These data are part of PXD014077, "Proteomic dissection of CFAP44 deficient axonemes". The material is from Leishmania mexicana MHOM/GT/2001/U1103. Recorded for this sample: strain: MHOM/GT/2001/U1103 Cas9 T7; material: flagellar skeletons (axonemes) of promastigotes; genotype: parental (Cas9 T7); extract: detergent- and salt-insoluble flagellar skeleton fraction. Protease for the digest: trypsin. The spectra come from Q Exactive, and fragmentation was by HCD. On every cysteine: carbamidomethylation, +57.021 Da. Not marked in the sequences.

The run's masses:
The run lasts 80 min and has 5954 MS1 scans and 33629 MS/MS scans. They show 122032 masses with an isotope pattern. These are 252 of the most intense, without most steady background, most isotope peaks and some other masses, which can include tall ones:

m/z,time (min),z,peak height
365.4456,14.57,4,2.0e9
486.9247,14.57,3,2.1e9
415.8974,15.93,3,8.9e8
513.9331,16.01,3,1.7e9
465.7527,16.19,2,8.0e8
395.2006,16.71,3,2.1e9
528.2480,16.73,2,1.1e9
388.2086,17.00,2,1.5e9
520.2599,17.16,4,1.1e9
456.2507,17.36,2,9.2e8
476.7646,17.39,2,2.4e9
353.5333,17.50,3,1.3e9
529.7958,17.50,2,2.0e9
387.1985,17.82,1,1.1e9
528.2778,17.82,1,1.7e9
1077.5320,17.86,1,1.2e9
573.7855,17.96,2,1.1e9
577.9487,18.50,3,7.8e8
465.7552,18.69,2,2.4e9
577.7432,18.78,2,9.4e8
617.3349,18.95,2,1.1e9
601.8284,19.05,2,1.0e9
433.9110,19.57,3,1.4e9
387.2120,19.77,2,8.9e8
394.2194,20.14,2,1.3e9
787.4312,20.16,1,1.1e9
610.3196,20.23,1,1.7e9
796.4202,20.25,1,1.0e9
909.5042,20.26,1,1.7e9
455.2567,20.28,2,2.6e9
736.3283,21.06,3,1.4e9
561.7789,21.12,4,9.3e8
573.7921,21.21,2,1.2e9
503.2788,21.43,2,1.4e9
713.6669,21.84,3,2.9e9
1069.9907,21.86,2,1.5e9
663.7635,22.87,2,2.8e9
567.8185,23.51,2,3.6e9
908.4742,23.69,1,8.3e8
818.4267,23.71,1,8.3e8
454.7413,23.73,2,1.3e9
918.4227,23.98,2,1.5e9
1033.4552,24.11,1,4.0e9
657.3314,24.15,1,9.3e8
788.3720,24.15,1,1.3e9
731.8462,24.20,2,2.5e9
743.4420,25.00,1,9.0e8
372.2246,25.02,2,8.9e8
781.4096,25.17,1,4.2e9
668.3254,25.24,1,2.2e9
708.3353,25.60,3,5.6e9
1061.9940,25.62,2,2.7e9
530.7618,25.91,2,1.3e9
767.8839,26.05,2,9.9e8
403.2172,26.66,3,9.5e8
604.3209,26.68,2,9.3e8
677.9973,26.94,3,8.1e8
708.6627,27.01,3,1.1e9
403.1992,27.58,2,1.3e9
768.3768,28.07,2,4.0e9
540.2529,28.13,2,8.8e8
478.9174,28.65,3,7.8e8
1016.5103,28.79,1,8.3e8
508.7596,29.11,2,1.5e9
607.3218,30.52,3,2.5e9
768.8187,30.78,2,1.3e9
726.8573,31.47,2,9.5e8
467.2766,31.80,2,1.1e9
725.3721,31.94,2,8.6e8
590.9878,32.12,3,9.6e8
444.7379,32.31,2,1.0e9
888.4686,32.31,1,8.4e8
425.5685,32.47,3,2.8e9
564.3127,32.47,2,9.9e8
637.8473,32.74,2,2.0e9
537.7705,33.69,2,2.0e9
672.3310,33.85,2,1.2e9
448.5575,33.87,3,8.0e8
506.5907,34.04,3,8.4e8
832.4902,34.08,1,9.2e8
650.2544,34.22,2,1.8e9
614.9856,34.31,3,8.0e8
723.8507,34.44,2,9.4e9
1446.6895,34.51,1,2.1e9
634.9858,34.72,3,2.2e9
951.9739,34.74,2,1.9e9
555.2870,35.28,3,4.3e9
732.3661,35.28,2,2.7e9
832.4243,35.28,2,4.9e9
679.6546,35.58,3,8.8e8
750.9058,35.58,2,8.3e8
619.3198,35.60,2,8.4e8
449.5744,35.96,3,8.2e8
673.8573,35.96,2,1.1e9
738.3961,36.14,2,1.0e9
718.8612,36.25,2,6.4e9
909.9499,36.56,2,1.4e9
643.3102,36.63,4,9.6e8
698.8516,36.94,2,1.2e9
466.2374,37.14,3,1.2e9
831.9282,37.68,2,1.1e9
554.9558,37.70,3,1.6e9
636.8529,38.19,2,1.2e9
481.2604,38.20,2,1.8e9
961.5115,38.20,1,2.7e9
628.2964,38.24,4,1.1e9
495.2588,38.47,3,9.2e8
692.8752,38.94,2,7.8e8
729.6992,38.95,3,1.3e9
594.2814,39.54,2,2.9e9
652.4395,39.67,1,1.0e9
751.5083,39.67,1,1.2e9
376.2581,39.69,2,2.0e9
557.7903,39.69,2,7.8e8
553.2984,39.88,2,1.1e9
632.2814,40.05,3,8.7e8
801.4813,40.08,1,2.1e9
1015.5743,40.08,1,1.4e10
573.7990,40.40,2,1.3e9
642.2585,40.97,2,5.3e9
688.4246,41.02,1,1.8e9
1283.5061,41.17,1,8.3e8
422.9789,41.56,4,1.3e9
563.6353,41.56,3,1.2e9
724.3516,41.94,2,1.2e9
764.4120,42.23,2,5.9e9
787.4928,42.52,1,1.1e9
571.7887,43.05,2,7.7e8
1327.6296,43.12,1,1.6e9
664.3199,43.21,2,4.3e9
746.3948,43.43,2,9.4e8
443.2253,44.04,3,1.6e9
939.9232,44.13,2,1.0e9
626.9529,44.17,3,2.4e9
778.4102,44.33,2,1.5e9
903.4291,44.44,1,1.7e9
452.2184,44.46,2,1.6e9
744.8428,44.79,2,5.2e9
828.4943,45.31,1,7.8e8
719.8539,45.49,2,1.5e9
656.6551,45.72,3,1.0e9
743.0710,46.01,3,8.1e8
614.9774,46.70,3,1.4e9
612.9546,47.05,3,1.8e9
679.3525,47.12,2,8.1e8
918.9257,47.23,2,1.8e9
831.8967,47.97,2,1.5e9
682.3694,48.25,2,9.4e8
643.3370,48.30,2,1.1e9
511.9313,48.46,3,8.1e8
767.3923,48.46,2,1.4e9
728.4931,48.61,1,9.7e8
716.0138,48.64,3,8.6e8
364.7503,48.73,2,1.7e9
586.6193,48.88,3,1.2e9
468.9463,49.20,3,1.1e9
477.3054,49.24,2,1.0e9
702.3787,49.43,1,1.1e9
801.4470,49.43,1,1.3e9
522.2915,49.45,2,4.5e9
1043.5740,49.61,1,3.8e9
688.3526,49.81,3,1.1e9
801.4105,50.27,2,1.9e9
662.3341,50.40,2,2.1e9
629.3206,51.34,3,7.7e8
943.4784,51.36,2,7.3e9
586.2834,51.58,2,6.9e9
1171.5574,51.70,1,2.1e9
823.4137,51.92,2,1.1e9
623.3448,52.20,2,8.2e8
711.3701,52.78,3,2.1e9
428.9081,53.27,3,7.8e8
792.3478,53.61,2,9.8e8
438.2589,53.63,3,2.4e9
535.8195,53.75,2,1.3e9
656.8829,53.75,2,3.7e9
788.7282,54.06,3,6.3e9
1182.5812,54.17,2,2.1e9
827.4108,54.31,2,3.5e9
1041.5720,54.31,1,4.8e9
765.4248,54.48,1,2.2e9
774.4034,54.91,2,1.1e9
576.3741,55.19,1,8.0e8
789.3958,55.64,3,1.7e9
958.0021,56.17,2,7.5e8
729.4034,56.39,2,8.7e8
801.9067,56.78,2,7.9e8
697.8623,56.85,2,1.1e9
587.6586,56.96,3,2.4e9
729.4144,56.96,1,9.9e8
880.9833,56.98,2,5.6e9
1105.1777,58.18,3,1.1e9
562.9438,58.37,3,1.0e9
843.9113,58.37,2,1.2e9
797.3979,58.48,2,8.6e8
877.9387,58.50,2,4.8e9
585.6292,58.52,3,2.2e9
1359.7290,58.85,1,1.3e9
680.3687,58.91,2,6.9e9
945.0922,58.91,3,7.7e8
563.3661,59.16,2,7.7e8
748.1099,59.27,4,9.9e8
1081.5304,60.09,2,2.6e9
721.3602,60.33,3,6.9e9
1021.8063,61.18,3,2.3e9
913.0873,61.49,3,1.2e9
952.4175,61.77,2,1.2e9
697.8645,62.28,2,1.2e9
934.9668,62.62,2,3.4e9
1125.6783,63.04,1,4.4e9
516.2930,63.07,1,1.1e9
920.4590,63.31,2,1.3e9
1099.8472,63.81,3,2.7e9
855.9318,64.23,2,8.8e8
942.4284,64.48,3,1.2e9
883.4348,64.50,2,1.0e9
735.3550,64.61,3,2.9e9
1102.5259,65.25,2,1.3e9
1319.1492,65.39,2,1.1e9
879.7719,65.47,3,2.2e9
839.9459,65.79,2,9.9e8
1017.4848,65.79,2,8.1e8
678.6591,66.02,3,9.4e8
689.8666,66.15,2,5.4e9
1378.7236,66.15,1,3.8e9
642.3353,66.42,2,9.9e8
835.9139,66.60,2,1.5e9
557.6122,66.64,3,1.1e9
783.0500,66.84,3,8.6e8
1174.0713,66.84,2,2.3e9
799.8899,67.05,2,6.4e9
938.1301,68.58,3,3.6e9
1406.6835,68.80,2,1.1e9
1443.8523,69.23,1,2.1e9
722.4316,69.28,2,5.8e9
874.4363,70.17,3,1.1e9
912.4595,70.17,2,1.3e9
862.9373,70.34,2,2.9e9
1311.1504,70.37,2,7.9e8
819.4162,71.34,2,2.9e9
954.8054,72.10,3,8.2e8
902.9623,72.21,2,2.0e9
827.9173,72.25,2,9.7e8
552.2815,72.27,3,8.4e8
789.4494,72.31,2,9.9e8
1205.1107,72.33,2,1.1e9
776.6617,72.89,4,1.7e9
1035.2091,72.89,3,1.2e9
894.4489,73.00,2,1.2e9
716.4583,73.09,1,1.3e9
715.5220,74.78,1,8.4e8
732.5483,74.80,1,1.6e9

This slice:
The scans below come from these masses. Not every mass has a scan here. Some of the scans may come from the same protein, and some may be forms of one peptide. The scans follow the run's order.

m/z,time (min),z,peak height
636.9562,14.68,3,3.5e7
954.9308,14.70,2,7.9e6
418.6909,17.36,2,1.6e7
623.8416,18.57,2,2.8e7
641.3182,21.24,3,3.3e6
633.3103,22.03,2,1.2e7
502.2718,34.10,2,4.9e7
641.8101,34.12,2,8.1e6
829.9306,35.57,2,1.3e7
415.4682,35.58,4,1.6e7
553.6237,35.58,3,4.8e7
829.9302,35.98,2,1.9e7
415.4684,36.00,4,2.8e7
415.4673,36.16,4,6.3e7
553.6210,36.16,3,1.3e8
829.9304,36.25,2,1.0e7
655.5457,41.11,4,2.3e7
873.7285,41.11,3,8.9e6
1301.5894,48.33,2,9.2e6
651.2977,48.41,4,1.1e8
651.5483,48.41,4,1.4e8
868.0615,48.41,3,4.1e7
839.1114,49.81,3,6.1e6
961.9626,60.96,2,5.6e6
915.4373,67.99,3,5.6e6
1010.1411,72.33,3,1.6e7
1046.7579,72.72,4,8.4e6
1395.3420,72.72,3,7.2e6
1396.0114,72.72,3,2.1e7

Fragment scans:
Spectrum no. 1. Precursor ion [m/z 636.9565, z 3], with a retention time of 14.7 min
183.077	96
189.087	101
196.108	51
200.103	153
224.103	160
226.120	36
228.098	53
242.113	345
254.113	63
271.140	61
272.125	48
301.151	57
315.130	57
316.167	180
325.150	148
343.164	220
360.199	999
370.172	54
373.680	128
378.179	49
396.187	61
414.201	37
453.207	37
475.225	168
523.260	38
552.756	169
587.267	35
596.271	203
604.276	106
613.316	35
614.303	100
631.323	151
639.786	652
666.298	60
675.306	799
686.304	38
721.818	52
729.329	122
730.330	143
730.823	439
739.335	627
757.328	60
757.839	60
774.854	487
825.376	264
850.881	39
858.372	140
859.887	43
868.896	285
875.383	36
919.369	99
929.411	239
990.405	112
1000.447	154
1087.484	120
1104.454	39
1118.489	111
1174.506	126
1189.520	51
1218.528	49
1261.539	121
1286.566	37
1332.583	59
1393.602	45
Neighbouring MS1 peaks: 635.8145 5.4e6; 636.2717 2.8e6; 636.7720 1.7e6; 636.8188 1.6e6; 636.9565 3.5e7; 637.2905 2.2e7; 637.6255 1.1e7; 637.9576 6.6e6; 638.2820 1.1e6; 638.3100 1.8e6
What it could be:
1) ATSTAQASSSAAEDRDGGAR: fairly confident, 90%
From: Non-specific serine/threonine protein kinase (LMXM_16_1340, E9AQU5)
Fragment annotation: 189.087 = int TS, 200.103 = int AQ, 242.113 = b_3-H2O, 254.113 = int AAE-H2O, 271.140 = int AQA, 272.125 = int AAE, 301.151 = int TAQ, 316.167 = y_6 2+, 343.164 = b_4-H2O, 360.199 = y_4, 373.680 = y_7 2+, 414.201 = b_5-H2O, 475.225 = y_5, 552.756 = y_11 2+, 587.267 = y_12-H2O 2+, 596.271 = y_12 2+, 613.316 = y_6-H2O, 614.303 = y_6-NH3, 631.323 = y_6, 639.786 = y_13 2+, 666.298 = y_14-H2O 2+, 675.306 = y_14 2+, 729.329 = y_7-NH3, 730.330 = y_15-H2O 2+, 730.823 = y_15-NH3 2+, 739.335 = y_15 2+, 774.854 = y_16 2+, 825.376 = y_17 2+, 858.372 = y_8-NH3, 859.887 = y_18-H2O 2+, 868.896 = y_18 2+, 929.411 = y_9-NH3, 1000.447 = y_10-NH3, 1087.484 = y_11-NH3, 1174.506 = y_12-NH3, 1332.583 = y_14-NH3

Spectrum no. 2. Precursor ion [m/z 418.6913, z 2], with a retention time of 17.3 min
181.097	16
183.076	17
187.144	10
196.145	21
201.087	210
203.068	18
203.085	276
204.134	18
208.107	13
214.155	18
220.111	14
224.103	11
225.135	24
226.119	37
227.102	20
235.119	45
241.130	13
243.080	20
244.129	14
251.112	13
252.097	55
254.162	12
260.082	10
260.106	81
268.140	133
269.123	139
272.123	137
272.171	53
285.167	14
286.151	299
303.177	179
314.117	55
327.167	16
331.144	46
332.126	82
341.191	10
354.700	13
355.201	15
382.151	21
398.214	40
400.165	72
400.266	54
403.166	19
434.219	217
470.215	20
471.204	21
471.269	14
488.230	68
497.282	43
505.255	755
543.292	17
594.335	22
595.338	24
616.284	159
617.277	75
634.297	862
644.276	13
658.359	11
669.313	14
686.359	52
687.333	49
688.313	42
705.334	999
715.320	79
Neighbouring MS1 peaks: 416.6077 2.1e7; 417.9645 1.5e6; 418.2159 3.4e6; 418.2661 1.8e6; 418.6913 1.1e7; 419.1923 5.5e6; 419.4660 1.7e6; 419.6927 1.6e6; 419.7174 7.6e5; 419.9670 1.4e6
What it could be:
1) MAEAMQR: confident, 99%
From: Uncharacterized protein (LMXM_30_1680, E9B1W8)
Fragment annotation: 183.076 = int AE-H2O, 201.087 = int AE, 203.085 = b_2, 260.106 = int MQ, 272.123 = int AEA, 285.167 = y_2-H2O, 286.151 = y_2-NH3, 303.177 = y_2, 314.117 = b_3-H2O, 331.144 = int AMQ, 332.126 = b_3, 403.166 = b_4, 434.219 = y_3, 488.230 = y_4-NH3, 505.255 = y_4, 616.284 = y_5-H2O, 634.297 = y_5, 688.313 = y_6-NH3, 705.334 = y_6

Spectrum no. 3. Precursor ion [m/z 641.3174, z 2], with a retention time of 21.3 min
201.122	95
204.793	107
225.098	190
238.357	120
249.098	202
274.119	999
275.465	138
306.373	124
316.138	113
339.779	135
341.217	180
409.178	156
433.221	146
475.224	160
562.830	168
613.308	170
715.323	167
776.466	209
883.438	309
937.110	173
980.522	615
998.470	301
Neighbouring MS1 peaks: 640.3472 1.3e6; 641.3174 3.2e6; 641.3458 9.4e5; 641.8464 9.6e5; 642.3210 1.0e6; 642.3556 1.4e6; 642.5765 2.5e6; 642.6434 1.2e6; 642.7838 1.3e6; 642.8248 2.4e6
What it could be:
1) DWDAARPVSHK: tentative, 40%
From: Non-specific serine/threonine protein kinase (LMXM_16_1340, E9AQU5), if the peptide is right
Fragment annotation: 225.098 = int SH, 274.119 = a_2, 715.323 = b_6, 776.466 = y_7-H2O, 980.522 = y_9, 998.470 = b_9

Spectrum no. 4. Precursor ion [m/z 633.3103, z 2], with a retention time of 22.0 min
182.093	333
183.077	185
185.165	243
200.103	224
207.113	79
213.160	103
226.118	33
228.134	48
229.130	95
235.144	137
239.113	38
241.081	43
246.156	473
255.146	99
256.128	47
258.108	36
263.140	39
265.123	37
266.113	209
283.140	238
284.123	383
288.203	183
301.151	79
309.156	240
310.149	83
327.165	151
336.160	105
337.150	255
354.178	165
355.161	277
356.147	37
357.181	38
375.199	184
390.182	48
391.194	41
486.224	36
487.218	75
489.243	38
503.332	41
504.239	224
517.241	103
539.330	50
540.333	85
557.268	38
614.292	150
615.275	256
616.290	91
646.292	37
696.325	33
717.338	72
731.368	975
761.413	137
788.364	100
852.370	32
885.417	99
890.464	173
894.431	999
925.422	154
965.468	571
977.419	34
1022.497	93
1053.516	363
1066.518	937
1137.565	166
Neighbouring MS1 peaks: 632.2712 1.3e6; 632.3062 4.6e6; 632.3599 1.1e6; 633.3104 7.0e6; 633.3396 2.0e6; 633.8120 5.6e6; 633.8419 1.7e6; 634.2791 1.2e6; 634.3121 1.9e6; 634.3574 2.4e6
What it could be:
1) QATAYVQEEAR: confident, 99%
From: Non-specific serine/threonine protein kinase (LMXM_16_1340, E9AQU5)
Fragment annotation: 182.093 = b_2-H2O, 183.077 = b_2-NH3, 200.103 = b_2, 228.134 = int VQ, 229.130 = y_2-NH3, 235.144 = int YV-CO, 246.156 = y_2, 258.108 = int QE, 263.140 = int YV, 283.140 = b_3-H2O, 284.123 = b_3-NH3, 301.151 = b_3, 354.178 = b_4-H2O, 355.161 = b_4-NH3, 375.199 = y_3, 487.218 = y_4-NH3, 504.239 = y_4, 517.241 = b_5-H2O, 614.292 = y_5-H2O, 615.275 = y_5-NH3, 731.368 = y_6, 894.431 = y_7, 965.468 = y_8, 1066.518 = y_9

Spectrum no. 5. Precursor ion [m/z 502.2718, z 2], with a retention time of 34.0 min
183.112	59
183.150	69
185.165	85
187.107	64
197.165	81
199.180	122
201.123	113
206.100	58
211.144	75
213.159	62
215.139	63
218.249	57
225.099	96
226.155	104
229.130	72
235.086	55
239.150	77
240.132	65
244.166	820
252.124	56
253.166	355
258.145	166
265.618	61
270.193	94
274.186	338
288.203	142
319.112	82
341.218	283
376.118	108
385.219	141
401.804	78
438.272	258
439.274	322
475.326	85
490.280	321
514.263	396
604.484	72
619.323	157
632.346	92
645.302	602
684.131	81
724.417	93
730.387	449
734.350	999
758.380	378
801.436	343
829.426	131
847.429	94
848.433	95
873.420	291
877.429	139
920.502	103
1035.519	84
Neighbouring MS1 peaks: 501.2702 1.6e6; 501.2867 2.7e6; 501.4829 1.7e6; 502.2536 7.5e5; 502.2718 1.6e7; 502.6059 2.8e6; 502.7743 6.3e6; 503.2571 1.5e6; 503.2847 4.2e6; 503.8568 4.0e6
What it could be:
1) LRDEMLAR: confident, 99%
From: Uncharacterized protein (LMXM_30_1680, E9B1W8)
Fragment annotation: 229.130 = y_2-NH3, 253.166 = b_2-NH3, 270.193 = b_2, 376.118 = int DEM, 385.219 = b_3, 490.280 = y_4, 514.263 = b_4, 619.323 = y_5, 645.302 = b_5, 730.387 = a_6, 734.350 = y_6, 758.380 = b_6, 829.426 = b_7, 873.420 = y_7-NH3

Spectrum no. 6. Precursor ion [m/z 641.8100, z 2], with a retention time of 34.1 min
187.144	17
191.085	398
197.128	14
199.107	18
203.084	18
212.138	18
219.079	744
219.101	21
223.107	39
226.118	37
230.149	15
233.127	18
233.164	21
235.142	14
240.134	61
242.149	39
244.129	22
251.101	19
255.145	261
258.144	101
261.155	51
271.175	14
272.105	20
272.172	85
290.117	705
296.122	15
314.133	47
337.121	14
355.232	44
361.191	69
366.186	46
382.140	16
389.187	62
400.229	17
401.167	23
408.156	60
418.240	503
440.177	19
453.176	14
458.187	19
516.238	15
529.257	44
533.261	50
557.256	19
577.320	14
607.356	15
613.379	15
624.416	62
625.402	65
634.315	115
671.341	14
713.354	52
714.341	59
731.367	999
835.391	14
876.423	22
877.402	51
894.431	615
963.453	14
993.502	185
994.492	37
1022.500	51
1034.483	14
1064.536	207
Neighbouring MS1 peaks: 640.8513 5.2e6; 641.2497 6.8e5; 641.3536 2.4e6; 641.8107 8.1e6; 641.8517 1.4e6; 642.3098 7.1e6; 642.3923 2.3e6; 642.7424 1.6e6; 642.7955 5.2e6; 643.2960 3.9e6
What it could be:
1) SMAVYPTDSGVR: confident, 99%
From: Non-specific serine/threonine protein kinase (LMXM_16_1340, E9AQU5)
Fragment annotation: 191.085 = a_2, 199.107 = int PT, 203.084 = int MA, 219.079 = b_2, 226.118 = int SGV-H2O, 244.129 = int SGV, 272.105 = b_3-H2O, 290.117 = b_3, 296.122 = int PTD-H2O, 314.133 = int PTD, 361.191 = a_4, 366.186 = y_7 2+, 389.187 = b_4, 400.229 = y_4-H2O, 401.167 = int PTDS, 418.240 = y_4, 458.187 = int PTDSG, 516.238 = y_5-NH3, 557.256 = int PTDSGV, 634.315 = y_6, 713.354 = y_7-H2O, 714.341 = y_7-NH3, 731.367 = y_7, 876.423 = y_8-H2O, 877.402 = y_8-NH3, 894.431 = y_8, 993.502 = y_9, 1064.536 = y_10

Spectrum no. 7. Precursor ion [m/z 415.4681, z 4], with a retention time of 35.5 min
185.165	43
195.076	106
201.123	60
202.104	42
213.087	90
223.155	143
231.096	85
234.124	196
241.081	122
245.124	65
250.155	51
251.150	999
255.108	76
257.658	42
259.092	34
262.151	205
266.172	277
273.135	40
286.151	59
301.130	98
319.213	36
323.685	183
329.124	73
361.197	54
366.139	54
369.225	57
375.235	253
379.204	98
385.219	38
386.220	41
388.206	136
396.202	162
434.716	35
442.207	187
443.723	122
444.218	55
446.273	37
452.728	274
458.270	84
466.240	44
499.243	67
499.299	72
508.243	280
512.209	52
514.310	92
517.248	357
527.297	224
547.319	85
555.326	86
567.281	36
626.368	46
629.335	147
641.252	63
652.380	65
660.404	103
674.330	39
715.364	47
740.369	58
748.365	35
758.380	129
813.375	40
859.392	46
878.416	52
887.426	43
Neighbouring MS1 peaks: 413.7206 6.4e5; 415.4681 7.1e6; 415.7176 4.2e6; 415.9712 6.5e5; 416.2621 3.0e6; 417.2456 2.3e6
What it could be:
1) LHYLVEEEDRLSR: confident, 99%
From: Uncharacterized protein (LMXM_30_1680, E9B1W8)
Fragment annotation: 201.123 = int LS, 223.155 = a_2, 231.096 = int EE-CO, 241.081 = int EE-H2O, 245.124 = y_2-NH3, 251.150 = b_2, 257.658 = y_4-NH3 2+, 259.092 = int EE, 262.151 = y_2, 266.172 = y_4 2+, 273.135 = int HY-CO, 301.130 = int HY, 323.685 = y_5 2+, 375.235 = y_3, 379.204 = y_6-H2O 2+, 385.219 = int DRL, 386.220 = a_3, 388.206 = y_6 2+, 396.202 = b_3-H2O, 443.723 = y_7-H2O 2+, 444.218 = y_7-NH3 2+, 452.728 = y_7 2+, 499.299 = a_4, 508.243 = y_8-H2O 2+, 514.310 = y_4-NH3, 517.248 = y_8 2+, 527.297 = b_4, 626.368 = b_5, 629.335 = y_5-NH3, 758.380 = y_6-NH3, 887.426 = y_7-NH3

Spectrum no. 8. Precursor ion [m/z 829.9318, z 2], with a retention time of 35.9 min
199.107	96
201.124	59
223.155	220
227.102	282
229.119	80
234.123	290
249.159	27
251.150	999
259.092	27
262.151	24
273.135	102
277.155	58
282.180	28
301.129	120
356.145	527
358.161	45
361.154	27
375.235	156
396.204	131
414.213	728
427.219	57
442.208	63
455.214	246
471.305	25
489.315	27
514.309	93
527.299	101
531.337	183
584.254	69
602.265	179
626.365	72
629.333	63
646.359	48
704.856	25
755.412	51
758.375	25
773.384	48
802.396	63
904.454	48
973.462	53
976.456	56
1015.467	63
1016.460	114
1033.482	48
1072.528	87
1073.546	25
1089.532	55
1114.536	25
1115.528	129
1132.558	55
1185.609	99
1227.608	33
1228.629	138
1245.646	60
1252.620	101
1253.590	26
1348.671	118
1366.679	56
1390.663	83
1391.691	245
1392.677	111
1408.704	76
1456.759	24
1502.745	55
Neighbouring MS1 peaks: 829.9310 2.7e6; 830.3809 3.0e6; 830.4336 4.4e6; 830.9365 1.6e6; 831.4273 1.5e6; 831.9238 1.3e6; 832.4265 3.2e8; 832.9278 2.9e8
Same neutral mass as scan 7, at another charge and at about the same time. The peaks in common include scan 7's b_2, b_4, b_5, y_2 and y_3.
What it could be:
1) LHYLVEEEDRLSR: confident, 99%
From: Uncharacterized protein (LMXM_30_1680, E9B1W8)
Fragment annotation: 201.124 = int LS, 223.155 = a_2, 229.119 = int VE, 249.159 = int YL-CO, 251.150 = b_2, 259.092 = int EE, 262.151 = y_2, 273.135 = int HY-CO, 277.155 = int YL, 301.129 = int HY, 358.161 = int VEE, 375.235 = y_3, 396.204 = b_3-H2O, 414.213 = b_3, 514.309 = y_4-NH3, 527.299 = b_4, 531.337 = y_4, 626.365 = b_5, 629.333 = y_5-NH3, 646.359 = y_5, 704.856 = y_11 2+, 755.412 = b_6, 758.375 = y_6-NH3, 773.384 = y_12 2+, 904.454 = y_7, 1016.460 = y_8-NH3, 1033.482 = y_8, 1114.536 = y_9-H2O, 1115.528 = y_9-NH3, 1132.558 = y_9, 1228.629 = y_10-NH3, 1245.646 = y_10, 1391.691 = y_11-NH3, 1408.704 = y_11

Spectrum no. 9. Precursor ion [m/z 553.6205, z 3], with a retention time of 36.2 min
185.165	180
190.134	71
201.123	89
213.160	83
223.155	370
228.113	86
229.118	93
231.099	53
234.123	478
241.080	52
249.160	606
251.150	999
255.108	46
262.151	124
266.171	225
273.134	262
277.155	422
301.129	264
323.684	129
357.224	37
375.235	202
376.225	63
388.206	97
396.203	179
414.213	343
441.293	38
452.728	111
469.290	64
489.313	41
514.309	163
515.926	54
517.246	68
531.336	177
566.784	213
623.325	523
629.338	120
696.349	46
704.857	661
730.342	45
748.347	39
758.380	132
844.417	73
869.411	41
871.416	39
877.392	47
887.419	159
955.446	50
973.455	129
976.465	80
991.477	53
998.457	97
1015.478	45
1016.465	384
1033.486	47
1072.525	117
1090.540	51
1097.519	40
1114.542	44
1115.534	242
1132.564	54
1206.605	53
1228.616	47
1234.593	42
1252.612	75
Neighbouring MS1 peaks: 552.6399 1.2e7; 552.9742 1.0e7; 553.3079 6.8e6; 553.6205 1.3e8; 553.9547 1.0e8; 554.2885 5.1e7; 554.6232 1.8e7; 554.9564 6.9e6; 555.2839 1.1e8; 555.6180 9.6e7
The same neutral mass as scan 7, in a different charge state. Recurring here: that scan's b_2, y_2, y_3, y_4 2+, y_5 2+, y_6 2+, y_7 2+ and y_8 2+.
What it could be:
1) LHYLVEEEDRLSR: confident, 99%
From: Uncharacterized protein (LMXM_30_1680, E9B1W8)
Fragment annotation: 185.165 = int LV-CO, 201.123 = int LS, 213.160 = int LV, 223.155 = a_2, 229.118 = int VE, 249.160 = int YL-CO, 251.150 = b_2, 262.151 = y_2, 266.171 = y_4 2+, 273.134 = int HY-CO, 277.155 = int YL, 301.129 = int HY, 323.684 = y_5 2+, 357.224 = y_3-H2O, 375.235 = y_3, 376.225 = int YLV, 388.206 = y_6 2+, 396.203 = b_3-H2O, 414.213 = b_3, 452.728 = y_7 2+, 514.309 = y_4-NH3, 515.926 = y_12 3+, 517.246 = y_8 2+, 531.336 = y_4, 566.784 = y_9 2+, 623.325 = y_10 2+, 629.338 = y_5-NH3, 696.349 = y_11-NH3 2+, 704.857 = y_11 2+, 758.380 = y_6-NH3, 887.419 = y_7-NH3, 1015.478 = y_8-H2O, 1016.465 = y_8-NH3, 1033.486 = y_8, 1114.542 = y_9-H2O, 1115.534 = y_9-NH3, 1132.564 = y_9, 1228.616 = y_10-NH3

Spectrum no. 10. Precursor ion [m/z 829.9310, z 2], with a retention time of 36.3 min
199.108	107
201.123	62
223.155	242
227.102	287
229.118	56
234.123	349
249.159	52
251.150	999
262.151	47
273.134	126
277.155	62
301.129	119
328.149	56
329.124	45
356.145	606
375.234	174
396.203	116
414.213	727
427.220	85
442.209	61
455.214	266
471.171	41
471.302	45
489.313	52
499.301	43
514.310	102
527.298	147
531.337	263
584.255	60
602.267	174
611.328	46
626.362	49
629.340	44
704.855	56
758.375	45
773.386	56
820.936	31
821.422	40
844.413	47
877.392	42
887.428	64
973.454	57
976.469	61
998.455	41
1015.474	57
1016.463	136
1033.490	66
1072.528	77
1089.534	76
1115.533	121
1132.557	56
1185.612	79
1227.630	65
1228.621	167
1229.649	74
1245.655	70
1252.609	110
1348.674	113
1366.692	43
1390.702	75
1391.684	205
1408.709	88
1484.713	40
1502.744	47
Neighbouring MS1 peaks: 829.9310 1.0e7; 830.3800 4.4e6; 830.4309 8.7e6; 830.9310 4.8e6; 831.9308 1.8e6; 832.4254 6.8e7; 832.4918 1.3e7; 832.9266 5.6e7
The same precursor as scan 8 and at about the same time. Shared peaks include scan 8's y_3, y_4, y_8, y_9, y_10, y_11, y_11 2+ and y_12 2+.
What it could be:
1) LHYLVEEEDRLSR: confident, 99%
From: Uncharacterized protein (LMXM_30_1680, E9B1W8)
Fragment annotation: 201.123 = int LS, 223.155 = a_2, 229.118 = int VE, 249.159 = int YL-CO, 251.150 = b_2, 262.151 = y_2, 273.134 = int HY-CO, 277.155 = int YL, 301.129 = int HY, 375.234 = y_3, 396.203 = b_3-H2O, 414.213 = b_3, 499.301 = a_4, 514.310 = y_4-NH3, 527.298 = b_4, 531.337 = y_4, 626.362 = b_5, 629.340 = y_5-NH3, 704.855 = y_11 2+, 758.375 = y_6-NH3, 773.386 = y_12 2+, 821.422 = prec-NH3 2+, 887.428 = y_7-NH3, 1015.474 = y_8-H2O, 1016.463 = y_8-NH3, 1033.490 = y_8, 1115.533 = y_9-NH3, 1132.557 = y_9, 1227.630 = y_10-H2O, 1228.621 = y_10-NH3, 1245.655 = y_10, 1390.702 = y_11-H2O, 1391.684 = y_11-NH3, 1408.709 = y_11

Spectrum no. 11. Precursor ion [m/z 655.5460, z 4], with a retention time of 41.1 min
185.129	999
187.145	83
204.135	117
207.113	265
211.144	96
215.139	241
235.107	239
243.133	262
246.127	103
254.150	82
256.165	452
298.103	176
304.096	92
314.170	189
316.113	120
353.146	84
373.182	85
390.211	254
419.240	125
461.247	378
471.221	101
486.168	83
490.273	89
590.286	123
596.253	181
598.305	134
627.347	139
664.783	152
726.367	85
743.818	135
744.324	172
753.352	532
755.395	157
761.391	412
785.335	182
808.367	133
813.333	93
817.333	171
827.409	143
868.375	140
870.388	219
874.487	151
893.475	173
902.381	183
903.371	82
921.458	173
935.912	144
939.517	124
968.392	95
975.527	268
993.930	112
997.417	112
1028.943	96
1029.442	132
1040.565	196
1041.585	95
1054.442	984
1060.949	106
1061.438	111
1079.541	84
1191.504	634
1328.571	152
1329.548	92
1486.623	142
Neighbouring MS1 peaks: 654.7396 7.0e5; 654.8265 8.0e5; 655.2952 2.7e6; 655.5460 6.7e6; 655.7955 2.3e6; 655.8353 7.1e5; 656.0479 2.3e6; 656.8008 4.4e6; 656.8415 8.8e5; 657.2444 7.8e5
What it could be:
1) LAALEADMGLM(ox)GTHHGEDYEASQR picked at isotope +1: confident, 98%
From: Uncharacterized protein (LMXM_30_1680, E9B1W8)
Fragment annotation: 185.129 = b_2, 215.139 = int LE-CO, 243.133 = int LE, 256.165 = b_3, 298.103 = int EAD-H2O, 304.096 = int DMG, 314.170 = int ALE, 316.113 = int EAD, 373.182 = y_3-NH3, 390.211 = y_3, 461.247 = y_4, 590.286 = y_5, 596.253 = y_10 2+, 664.783 = y_11 2+, 743.818 = y_13 2+, 744.324 = y_13 2+ M+1, 753.352 = y_6, 785.335 = y_14-CH4SO 2+, 817.333 = y_14 2+, 868.375 = y_7, 870.388 = y_16-CH4SO 2+, 902.381 = y_16 2+, 997.417 = y_8, 1028.943 = y_19-CH4SO 2+, 1029.442 = y_19-CH4SO 2+ M+1, 1054.442 = y_9, 1060.949 = y_19 2+, 1191.504 = y_10, 1328.571 = y_11, 1486.623 = y_13

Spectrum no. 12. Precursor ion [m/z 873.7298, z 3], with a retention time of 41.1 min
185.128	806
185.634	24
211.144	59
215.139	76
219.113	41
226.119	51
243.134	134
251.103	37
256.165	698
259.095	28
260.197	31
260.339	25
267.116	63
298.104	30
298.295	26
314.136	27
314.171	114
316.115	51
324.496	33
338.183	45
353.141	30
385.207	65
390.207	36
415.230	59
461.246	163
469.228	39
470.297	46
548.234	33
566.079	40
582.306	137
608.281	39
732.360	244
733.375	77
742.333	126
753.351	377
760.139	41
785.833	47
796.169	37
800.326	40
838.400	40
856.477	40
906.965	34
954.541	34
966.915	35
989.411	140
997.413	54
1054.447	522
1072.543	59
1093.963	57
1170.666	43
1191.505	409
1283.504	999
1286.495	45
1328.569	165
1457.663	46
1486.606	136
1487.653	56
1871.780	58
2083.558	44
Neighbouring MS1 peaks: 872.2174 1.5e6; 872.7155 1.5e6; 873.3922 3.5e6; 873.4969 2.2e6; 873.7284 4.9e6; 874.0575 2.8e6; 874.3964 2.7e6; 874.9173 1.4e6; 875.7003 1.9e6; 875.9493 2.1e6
What it could be:
1) LAALEADM(ox)GLMGTHHGEDYEASQR picked at isotope +1: tentative, 55%
2) LAALEADMGLM(ox)GTHHGEDYEASQR picked at isotope +1: doubtful, 30%
From: Uncharacterized protein (LMXM_30_1680, E9B1W8)
Fragment annotation, taking the likeliest candidate: 185.128 = b_2, 215.139 = int LE-CO, 243.134 = int LE, 256.165 = b_3, 298.104 = int EAD-H2O, 314.171 = int ALE, 316.115 = int EAD, 385.207 = int AALE, 390.207 = y_3, 461.246 = y_4, 753.351 = y_6, 800.326 = y_14-H2O 2+, 997.413 = y_8, 1054.447 = y_9, 1191.505 = y_10, 1328.569 = y_11, 1486.606 = y_13

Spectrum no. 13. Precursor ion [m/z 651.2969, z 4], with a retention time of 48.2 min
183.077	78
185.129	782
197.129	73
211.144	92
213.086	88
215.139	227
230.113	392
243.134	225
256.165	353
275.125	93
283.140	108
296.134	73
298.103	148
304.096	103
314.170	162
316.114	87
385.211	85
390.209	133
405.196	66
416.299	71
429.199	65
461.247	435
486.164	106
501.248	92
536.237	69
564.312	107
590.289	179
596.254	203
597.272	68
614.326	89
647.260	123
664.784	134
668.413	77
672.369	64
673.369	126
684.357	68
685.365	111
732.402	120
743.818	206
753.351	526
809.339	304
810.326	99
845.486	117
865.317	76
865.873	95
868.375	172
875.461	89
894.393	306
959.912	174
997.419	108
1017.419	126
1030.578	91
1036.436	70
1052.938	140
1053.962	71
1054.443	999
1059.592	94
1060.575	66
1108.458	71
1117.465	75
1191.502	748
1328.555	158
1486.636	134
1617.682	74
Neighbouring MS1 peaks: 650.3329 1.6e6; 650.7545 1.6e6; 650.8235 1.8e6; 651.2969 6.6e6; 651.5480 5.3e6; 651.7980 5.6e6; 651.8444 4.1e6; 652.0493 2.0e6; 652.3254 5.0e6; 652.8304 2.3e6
What it could be:
1) LAALEADMGLMGTHHGEDYEASQR: confident, 99%
From: Uncharacterized protein (LMXM_30_1680, E9B1W8)
Fragment annotation: 185.129 = b_2, 215.139 = int LE-CO, 243.134 = int LE, 256.165 = b_3, 275.125 = int HH, 296.134 = int GTH, 298.103 = int EAD-H2O, 304.096 = int DMG, 314.170 = int ALE, 316.114 = int EAD, 385.211 = int AALE, 390.209 = y_3, 429.199 = int LEAD, 461.247 = y_4, 590.289 = y_5, 596.254 = y_10 2+, 664.784 = y_11 2+, 684.357 = b_7, 743.818 = y_13 2+, 753.351 = y_6, 809.339 = y_14 2+, 865.873 = y_15 2+, 868.375 = y_7, 894.393 = y_16 2+, 959.912 = y_17 2+, 997.419 = y_8, 1017.419 = y_18 2+, 1036.436 = y_9-H2O, 1052.938 = y_19 2+, 1054.443 = y_9, 1108.458 = y_20-H2O 2+, 1117.465 = y_20 2+, 1191.502 = y_10, 1328.555 = y_11, 1486.636 = y_13, 1617.682 = y_14

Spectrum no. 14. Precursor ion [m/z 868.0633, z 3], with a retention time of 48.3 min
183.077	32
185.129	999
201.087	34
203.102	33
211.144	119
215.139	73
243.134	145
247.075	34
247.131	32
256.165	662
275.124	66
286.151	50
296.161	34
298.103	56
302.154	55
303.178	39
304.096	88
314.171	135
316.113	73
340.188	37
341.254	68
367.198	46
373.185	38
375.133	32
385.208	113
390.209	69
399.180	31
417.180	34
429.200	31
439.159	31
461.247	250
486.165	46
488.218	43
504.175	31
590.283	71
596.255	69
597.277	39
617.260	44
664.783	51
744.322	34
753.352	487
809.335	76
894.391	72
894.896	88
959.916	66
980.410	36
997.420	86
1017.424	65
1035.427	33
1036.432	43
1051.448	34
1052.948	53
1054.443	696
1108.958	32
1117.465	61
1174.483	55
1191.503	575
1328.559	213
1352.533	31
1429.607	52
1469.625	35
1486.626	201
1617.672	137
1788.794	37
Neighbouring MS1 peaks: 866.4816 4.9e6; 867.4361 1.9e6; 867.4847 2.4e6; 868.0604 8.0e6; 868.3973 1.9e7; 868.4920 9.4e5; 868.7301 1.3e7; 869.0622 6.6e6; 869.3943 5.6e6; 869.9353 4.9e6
The same neutral mass as scan 13, at another charge and at about the same time. Recurring here: scan 13's y_13, y_14, y_14 2+, y_16 2+, y_17 2+, y_18 2+, y_19 2+ and y_20 2+.
What it could be:
1) LAALEADMGLMGTHHGEDYEASQR: confident, 99%
From: Uncharacterized protein (LMXM_30_1680, E9B1W8)
Fragment annotation: 183.077 = int EA-H2O, 185.129 = b_2, 201.087 = int EA, 215.139 = int LE-CO, 243.134 = int LE, 247.075 = int DM, 247.131 = int HH-CO, 256.165 = b_3, 275.124 = int HH, 286.151 = y_2-NH3, 296.161 = int ALE-H2O, 298.103 = int EAD-H2O, 302.154 = int MGL, 303.178 = y_2, 304.096 = int DMG, 314.171 = int ALE, 316.113 = int EAD, 373.185 = y_3-NH3, 375.133 = int ADMG, 385.208 = int AALE, 390.209 = y_3, 417.180 = int DMGL, 429.200 = int LEAD, 439.159 = int HGED, 461.247 = y_4, 590.283 = y_5, 596.255 = y_10 2+, 664.783 = y_11 2+, 753.352 = y_6, 809.335 = y_14 2+, 894.391 = y_16 2+, 894.896 = y_16 2+ M+1, 959.916 = y_17 2+, 997.420 = y_8, 1017.424 = y_18 2+, 1036.432 = y_9-H2O, 1052.948 = y_19 2+, 1054.443 = y_9, 1108.958 = y_20-NH3 2+, 1117.465 = y_20 2+, 1174.483 = y_10-NH3, 1191.503 = y_10, 1328.559 = y_11, 1429.607 = y_12, 1486.626 = y_13, 1617.672 = y_14

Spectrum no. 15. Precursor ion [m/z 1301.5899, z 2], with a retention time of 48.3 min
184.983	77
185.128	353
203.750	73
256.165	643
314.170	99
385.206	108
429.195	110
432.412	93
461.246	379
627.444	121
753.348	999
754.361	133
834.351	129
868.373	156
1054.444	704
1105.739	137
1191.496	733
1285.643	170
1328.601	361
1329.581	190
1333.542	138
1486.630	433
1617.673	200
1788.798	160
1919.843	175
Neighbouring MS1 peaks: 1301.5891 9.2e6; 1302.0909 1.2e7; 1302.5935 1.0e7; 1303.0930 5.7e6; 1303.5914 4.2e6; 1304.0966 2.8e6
The same neutral mass as scan 14, in a different charge state and at about the same time. Recurring here: that scan's b_2, b_3, y_4, y_6, y_9, y_10, y_13 and y_14.
What it could be:
1) LAALEADMGLMGTHHGEDYEASQR: fairly confident, 90%
From: Uncharacterized protein (LMXM_30_1680, E9B1W8)
Fragment annotation: 185.128 = b_2, 256.165 = b_3, 314.170 = int ALE, 385.206 = int AALE, 429.195 = int LEAD, 461.246 = y_4, 753.348 = y_6, 868.373 = y_7, 1054.444 = y_9, 1191.496 = y_10, 1486.630 = y_13, 1617.673 = y_14

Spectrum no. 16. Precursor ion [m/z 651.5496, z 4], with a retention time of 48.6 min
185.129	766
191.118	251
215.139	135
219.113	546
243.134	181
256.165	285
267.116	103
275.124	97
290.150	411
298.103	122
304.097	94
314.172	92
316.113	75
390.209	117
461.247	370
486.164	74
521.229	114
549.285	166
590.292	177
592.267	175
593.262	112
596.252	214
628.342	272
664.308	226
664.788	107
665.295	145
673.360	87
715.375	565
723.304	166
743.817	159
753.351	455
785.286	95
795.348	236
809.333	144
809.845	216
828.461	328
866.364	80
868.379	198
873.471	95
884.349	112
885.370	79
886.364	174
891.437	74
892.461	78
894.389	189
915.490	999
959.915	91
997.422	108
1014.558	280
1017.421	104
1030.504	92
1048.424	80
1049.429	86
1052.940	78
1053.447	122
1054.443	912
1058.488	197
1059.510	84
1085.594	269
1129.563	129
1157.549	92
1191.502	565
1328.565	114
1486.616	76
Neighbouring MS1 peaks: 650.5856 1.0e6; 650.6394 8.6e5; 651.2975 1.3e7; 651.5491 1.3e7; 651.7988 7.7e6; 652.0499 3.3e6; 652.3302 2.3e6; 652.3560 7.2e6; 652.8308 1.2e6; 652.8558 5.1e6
What it could be:
1) LAALEADMGLMGTHHGEDYEASQR picked at isotope +1: confident, 99%
From: Uncharacterized protein (LMXM_30_1680, E9B1W8)
Fragment annotation: 185.129 = b_2, 256.165 = b_3, 298.103 = int EAD-H2O, 304.097 = int DMG, 314.172 = int ALE, 316.113 = int EAD, 390.209 = y_3, 461.247 = y_4, 590.292 = y_5, 596.252 = y_10 2+, 664.788 = y_11 2+, 665.295 = y_11 2+ M+1, 743.817 = y_13 2+, 753.351 = y_6, 809.333 = y_14 2+, 868.379 = y_7, 894.389 = y_16 2+, 959.915 = y_17 2+, 997.422 = y_8, 1017.421 = y_18 2+, 1052.940 = y_19 2+, 1053.447 = y_19 2+ M+1, 1054.443 = y_9, 1191.502 = y_10, 1328.565 = y_11, 1486.616 = y_13

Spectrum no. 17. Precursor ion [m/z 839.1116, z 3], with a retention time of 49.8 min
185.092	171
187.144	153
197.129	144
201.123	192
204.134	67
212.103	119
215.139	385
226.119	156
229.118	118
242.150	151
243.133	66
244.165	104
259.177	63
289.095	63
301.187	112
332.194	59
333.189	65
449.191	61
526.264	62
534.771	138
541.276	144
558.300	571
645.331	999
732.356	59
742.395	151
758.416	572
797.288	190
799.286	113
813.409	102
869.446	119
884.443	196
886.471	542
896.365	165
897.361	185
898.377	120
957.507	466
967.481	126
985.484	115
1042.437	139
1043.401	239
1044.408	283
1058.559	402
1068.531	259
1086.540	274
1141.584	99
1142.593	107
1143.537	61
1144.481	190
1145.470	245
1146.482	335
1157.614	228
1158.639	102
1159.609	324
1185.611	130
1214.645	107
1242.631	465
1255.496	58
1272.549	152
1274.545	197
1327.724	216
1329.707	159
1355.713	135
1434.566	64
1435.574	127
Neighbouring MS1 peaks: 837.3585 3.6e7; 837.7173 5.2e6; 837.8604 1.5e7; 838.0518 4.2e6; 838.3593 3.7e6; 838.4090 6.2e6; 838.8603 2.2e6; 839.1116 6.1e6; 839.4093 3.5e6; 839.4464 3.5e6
What it could be:
1) VELERDAATTVGLTTAQLSPQSAR picked at isotope +1: confident, 99%
From: Non-specific serine/threonine protein kinase (LMXM_16_1340, E9AQU5)
Fragment annotation: 185.092 = int SP, 187.144 = int LT-CO, 197.129 = int LT-H2O, 201.123 = a_2, 215.139 = int LT, 226.119 = int PQ, 229.118 = b_2, 242.150 = int QL, 243.133 = int EL, 333.189 = y_3, 534.771 = b_10-H2O 2+, 541.276 = y_5-NH3, 558.300 = y_5, 645.331 = y_6, 758.416 = y_7, 813.409 = b_7, 869.446 = y_8-NH3, 884.443 = b_8, 886.471 = y_8, 957.507 = y_9, 967.481 = b_9-H2O, 985.484 = b_9, 1058.559 = y_10, 1068.531 = b_10-H2O, 1086.540 = b_10, 1141.584 = y_11-H2O, 1142.593 = y_11-NH3, 1157.614 = a_11, 1159.609 = y_11, 1185.611 = b_11, 1242.631 = b_12, 1327.724 = a_13, 1329.707 = y_13, 1355.713 = b_13

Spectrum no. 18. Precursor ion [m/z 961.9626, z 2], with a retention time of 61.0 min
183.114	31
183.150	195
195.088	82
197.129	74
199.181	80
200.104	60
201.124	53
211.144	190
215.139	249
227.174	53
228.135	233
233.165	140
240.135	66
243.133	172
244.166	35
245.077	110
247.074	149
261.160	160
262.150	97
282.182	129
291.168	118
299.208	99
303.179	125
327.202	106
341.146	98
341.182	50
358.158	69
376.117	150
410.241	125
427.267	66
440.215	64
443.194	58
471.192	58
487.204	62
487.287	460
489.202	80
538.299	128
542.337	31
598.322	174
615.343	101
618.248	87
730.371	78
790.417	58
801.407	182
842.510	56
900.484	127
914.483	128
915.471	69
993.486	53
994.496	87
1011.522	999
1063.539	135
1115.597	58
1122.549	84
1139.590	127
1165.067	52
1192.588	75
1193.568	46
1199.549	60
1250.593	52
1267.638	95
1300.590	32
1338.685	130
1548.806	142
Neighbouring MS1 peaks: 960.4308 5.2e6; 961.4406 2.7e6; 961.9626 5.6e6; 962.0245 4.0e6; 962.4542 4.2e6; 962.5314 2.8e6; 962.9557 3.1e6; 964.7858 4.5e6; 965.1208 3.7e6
What it could be:
1) EIMDELEYVADQPVGSK: fairly confident, 90%
From: Uncharacterized protein (LMXM_30_1680, E9B1W8)
Fragment annotation: 215.139 = a_2, 243.133 = b_2, 291.168 = y_3, 341.146 = int DQP, 341.182 = int PVGS, 358.158 = int DEL, 376.117 = int MDE, 440.215 = int DQPV, 471.192 = b_4-H2O, 487.204 = int DELE, 487.287 = y_5, 489.202 = b_4, 598.322 = y_6-NH3, 615.343 = y_6, 618.248 = b_5, 730.371 = y_7, 801.407 = y_8, 900.484 = y_9, 1063.539 = y_10, 1192.588 = y_11

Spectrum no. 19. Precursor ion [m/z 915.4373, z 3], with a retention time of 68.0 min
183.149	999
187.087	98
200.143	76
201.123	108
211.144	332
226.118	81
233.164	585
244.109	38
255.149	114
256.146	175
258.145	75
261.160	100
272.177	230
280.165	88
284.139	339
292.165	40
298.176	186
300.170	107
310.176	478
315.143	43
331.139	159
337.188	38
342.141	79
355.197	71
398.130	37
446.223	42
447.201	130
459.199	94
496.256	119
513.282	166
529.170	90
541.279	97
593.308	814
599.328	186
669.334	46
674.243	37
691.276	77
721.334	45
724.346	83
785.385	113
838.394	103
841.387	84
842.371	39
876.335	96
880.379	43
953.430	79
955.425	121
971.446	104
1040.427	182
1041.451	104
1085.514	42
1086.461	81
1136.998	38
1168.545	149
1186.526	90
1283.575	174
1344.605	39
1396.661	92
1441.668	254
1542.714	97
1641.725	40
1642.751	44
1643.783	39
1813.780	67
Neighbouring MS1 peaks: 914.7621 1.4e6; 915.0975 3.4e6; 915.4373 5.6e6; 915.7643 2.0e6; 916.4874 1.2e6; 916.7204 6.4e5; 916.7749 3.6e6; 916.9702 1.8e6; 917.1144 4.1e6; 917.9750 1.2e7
What it could be:
1) WLVDDAISAMVTPSATNGEADSHTVR picked at isotope +1: fairly confident, 90%
From: Non-specific serine/threonine protein kinase (LMXM_16_1340, E9AQU5)
Fragment annotation: 272.177 = a_2, 300.170 = b_2, 496.256 = b_4-H2O, 599.328 = y_5, 721.334 = y_14 2+, 785.385 = y_7, 953.430 = y_9-H2O, 971.446 = y_9, 1085.514 = y_10, 1168.545 = y_11-H2O, 1186.526 = y_11, 1344.605 = y_13, 1441.668 = y_14, 1542.714 = y_15

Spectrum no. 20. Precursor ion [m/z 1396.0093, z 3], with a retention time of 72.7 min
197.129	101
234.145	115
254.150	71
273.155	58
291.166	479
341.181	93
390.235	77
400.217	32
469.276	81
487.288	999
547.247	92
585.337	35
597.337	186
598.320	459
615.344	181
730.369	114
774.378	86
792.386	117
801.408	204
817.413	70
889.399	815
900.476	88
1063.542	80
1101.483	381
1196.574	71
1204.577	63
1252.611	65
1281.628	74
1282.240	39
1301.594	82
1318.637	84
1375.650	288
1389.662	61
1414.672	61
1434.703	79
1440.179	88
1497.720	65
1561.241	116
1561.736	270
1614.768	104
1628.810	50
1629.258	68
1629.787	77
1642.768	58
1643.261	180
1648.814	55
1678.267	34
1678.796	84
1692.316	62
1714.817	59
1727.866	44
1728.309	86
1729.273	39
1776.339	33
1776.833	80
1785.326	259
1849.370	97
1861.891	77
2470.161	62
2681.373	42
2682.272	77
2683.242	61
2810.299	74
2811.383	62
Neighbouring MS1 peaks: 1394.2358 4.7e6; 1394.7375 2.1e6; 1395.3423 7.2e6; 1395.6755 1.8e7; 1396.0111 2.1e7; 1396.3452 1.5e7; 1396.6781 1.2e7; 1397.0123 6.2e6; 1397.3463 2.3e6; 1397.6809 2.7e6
What it could be:
1) GGLDSTSRDPDTVLTLGEQYREIMDELEYVADQPVGSK picked at isotope +2: fairly confident, 90%
From: Uncharacterized protein (LMXM_30_1680, E9B1W8)
Fragment annotation: 197.129 = int PV, 234.145 = y_2, 254.150 = int PVG, 273.155 = y_3-H2O, 291.166 = y_3, 341.181 = int PVGS, 390.235 = y_4, 469.276 = y_5-H2O, 487.288 = y_5, 597.337 = y_6-H2O, 598.320 = y_6-NH3, 615.344 = y_6, 730.369 = y_7, 774.378 = b_8, 801.408 = y_8, 889.399 = b_9, 900.476 = y_9, 1063.542 = y_10, 1101.483 = b_11, 1252.611 = b_23 2+, 1301.594 = b_13, 1375.650 = b_25 2+, 1389.662 = prec-NH3 3+, 1414.672 = b_14, 1434.703 = y_13, 1440.179 = b_26 2+, 1497.720 = b_15-H2O, 1561.241 = b_28 2+, 1561.736 = b_28 2+ M+1, 1628.810 = b_16, 1642.768 = b_29 2+, 1643.261 = b_29 2+ M+1, 1692.316 = b_30 2+, 1776.339 = b_32-H2O 2+, 1776.833 = y_16-NH3, 1785.326 = b_32 2+, 1849.370 = b_33 2+

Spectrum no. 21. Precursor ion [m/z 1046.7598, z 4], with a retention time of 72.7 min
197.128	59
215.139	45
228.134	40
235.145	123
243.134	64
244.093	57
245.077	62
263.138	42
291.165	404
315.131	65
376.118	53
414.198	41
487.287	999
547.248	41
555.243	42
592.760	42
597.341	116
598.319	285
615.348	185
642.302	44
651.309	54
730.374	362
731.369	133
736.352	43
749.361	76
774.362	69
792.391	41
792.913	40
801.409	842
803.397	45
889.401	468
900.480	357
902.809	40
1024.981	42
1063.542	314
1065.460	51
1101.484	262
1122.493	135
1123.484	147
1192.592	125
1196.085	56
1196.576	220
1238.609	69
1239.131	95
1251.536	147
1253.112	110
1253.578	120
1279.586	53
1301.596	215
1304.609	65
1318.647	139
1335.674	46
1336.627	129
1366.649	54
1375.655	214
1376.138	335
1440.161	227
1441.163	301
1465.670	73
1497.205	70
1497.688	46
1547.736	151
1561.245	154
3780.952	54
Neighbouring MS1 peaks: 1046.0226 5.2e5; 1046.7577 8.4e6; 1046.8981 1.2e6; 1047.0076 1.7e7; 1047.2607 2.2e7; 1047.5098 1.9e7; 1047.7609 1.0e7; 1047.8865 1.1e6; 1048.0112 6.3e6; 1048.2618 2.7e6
Against scan 18, this peptide measures about 2261.10 Da heavier. Shared peaks include scan 18's y_3, y_5, y_6, y_7, y_8, y_9, y_10 and y_11.
What it could be:
1) GGLDSTSRDPDTVLTLGEQYREIMDELEYVADQPVGSK: fairly confident, 90%
From: Uncharacterized protein (LMXM_30_1680, E9B1W8)
Fragment annotation: 197.128 = int PV, 215.139 = int LT, 228.134 = b_3, 235.145 = y_5-H2O 2+, 243.134 = int EI, 244.093 = int DQ, 245.077 = int DE, 263.138 = int YV, 291.165 = y_3, 315.131 = int GEQ, 376.118 = int MDE, 414.198 = int VADQ, 487.287 = y_5, 592.760 = b_12-H2O 2+, 597.341 = y_6-H2O, 598.319 = y_6-NH3, 615.348 = y_6, 642.302 = b_13-H2O 2+, 651.309 = b_13 2+, 730.374 = y_7, 749.361 = b_15-H2O 2+, 774.362 = b_8, 801.409 = y_8, 889.401 = b_9, 900.480 = y_9, 1063.542 = y_10, 1101.484 = b_11, 1192.592 = y_11, 1196.085 = b_22 2+, 1301.596 = b_13, 1366.649 = b_25-H2O 2+, 1375.655 = b_25 2+, 1440.161 = b_26 2+, 1561.245 = b_28 2+

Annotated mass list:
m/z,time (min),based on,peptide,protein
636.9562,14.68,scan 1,ATSTAQASSSAAEDRDGGAR,Non-specific serine/threonine protein kinase (E9AQU5)
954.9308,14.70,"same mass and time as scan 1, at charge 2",ATSTAQASSSAAEDRDGGAR,Non-specific serine/threonine protein kinase (E9AQU5)
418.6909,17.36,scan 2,MAEAMQR,Uncharacterized protein (E9B1W8)
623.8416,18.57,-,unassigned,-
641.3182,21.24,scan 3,DWDAARPVSHK (only a guess),"Non-specific serine/threonine protein kinase (E9AQU5), if the peptide is right"
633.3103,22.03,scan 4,QATAYVQEEAR,Non-specific serine/threonine protein kinase (E9AQU5)
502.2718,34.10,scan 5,LRDEMLAR,Uncharacterized protein (E9B1W8)
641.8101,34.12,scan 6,SMAVYPTDSGVR,Non-specific serine/threonine protein kinase (E9AQU5)
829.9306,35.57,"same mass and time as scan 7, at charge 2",LHYLVEEEDRLSR,Uncharacterized protein (E9B1W8)
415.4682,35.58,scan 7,LHYLVEEEDRLSR,Uncharacterized protein (E9B1W8)
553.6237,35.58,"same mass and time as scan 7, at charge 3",LHYLVEEEDRLSR,Uncharacterized protein (E9B1W8)
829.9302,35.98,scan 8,LHYLVEEEDRLSR,Uncharacterized protein (E9B1W8)
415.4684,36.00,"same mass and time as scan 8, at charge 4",LHYLVEEEDRLSR,Uncharacterized protein (E9B1W8)
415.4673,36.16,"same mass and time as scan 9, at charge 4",LHYLVEEEDRLSR,Uncharacterized protein (E9B1W8)
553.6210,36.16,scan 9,LHYLVEEEDRLSR,Uncharacterized protein (E9B1W8)
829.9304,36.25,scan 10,LHYLVEEEDRLSR,Uncharacterized protein (E9B1W8)
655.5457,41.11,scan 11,LAALEADMGLM(ox)GTHHGEDYEASQR picked at isotope +1,Uncharacterized protein (E9B1W8)
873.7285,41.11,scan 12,LAALEADM(ox)GLMGTHHGEDYEASQR picked at isotope +1 (site uncertain),Uncharacterized protein (E9B1W8)
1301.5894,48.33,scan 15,LAALEADMGLMGTHHGEDYEASQR,Uncharacterized protein (E9B1W8)
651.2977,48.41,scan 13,LAALEADMGLMGTHHGEDYEASQR,Uncharacterized protein (E9B1W8)
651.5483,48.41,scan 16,LAALEADMGLMGTHHGEDYEASQR picked at isotope +1,Uncharacterized protein (E9B1W8)
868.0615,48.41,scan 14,LAALEADMGLMGTHHGEDYEASQR,Uncharacterized protein (E9B1W8)
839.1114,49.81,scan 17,VELERDAATTVGLTTAQLSPQSAR picked at isotope +1,Non-specific serine/threonine protein kinase (E9AQU5)
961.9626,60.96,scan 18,EIMDELEYVADQPVGSK,Uncharacterized protein (E9B1W8)
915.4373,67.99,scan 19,WLVDDAISAMVTPSATNGEADSHTVR picked at isotope +1,Non-specific serine/threonine protein kinase (E9AQU5)
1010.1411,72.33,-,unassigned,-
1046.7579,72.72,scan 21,GGLDSTSRDPDTVLTLGEQYREIMDELEYVADQPVGSK,Uncharacterized protein (E9B1W8)
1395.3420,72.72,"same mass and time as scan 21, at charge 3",GGLDSTSRDPDTVLTLGEQYREIMDELEYVADQPVGSK,Uncharacterized protein (E9B1W8)
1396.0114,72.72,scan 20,GGLDSTSRDPDTVLTLGEQYREIMDELEYVADQPVGSK picked at isotope +2,Uncharacterized protein (E9B1W8)

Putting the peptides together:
- Scans 1, 4, 6, 17 and 19: 5 peptides of Non-specific serine/threonine protein kinase (LMXM_16_1340, E9AQU5). These scans cover residues 1798-1808, 2050-2075, 2757-2768, 3515-3534 and 3668-3691 of its 3749 residues. Scan 3 may belong here too.
- Scans 2, 5, 7, 8, 9, 10, 11, 12, 13, 14, 15, 16, 18, 20 and 21: 6 peptides of Uncharacterized protein (LMXM_30_1680, E9B1W8). These scans cover residues 158-165, 172-195, 202-239, 245-257 and 267-273 of its 275 residues.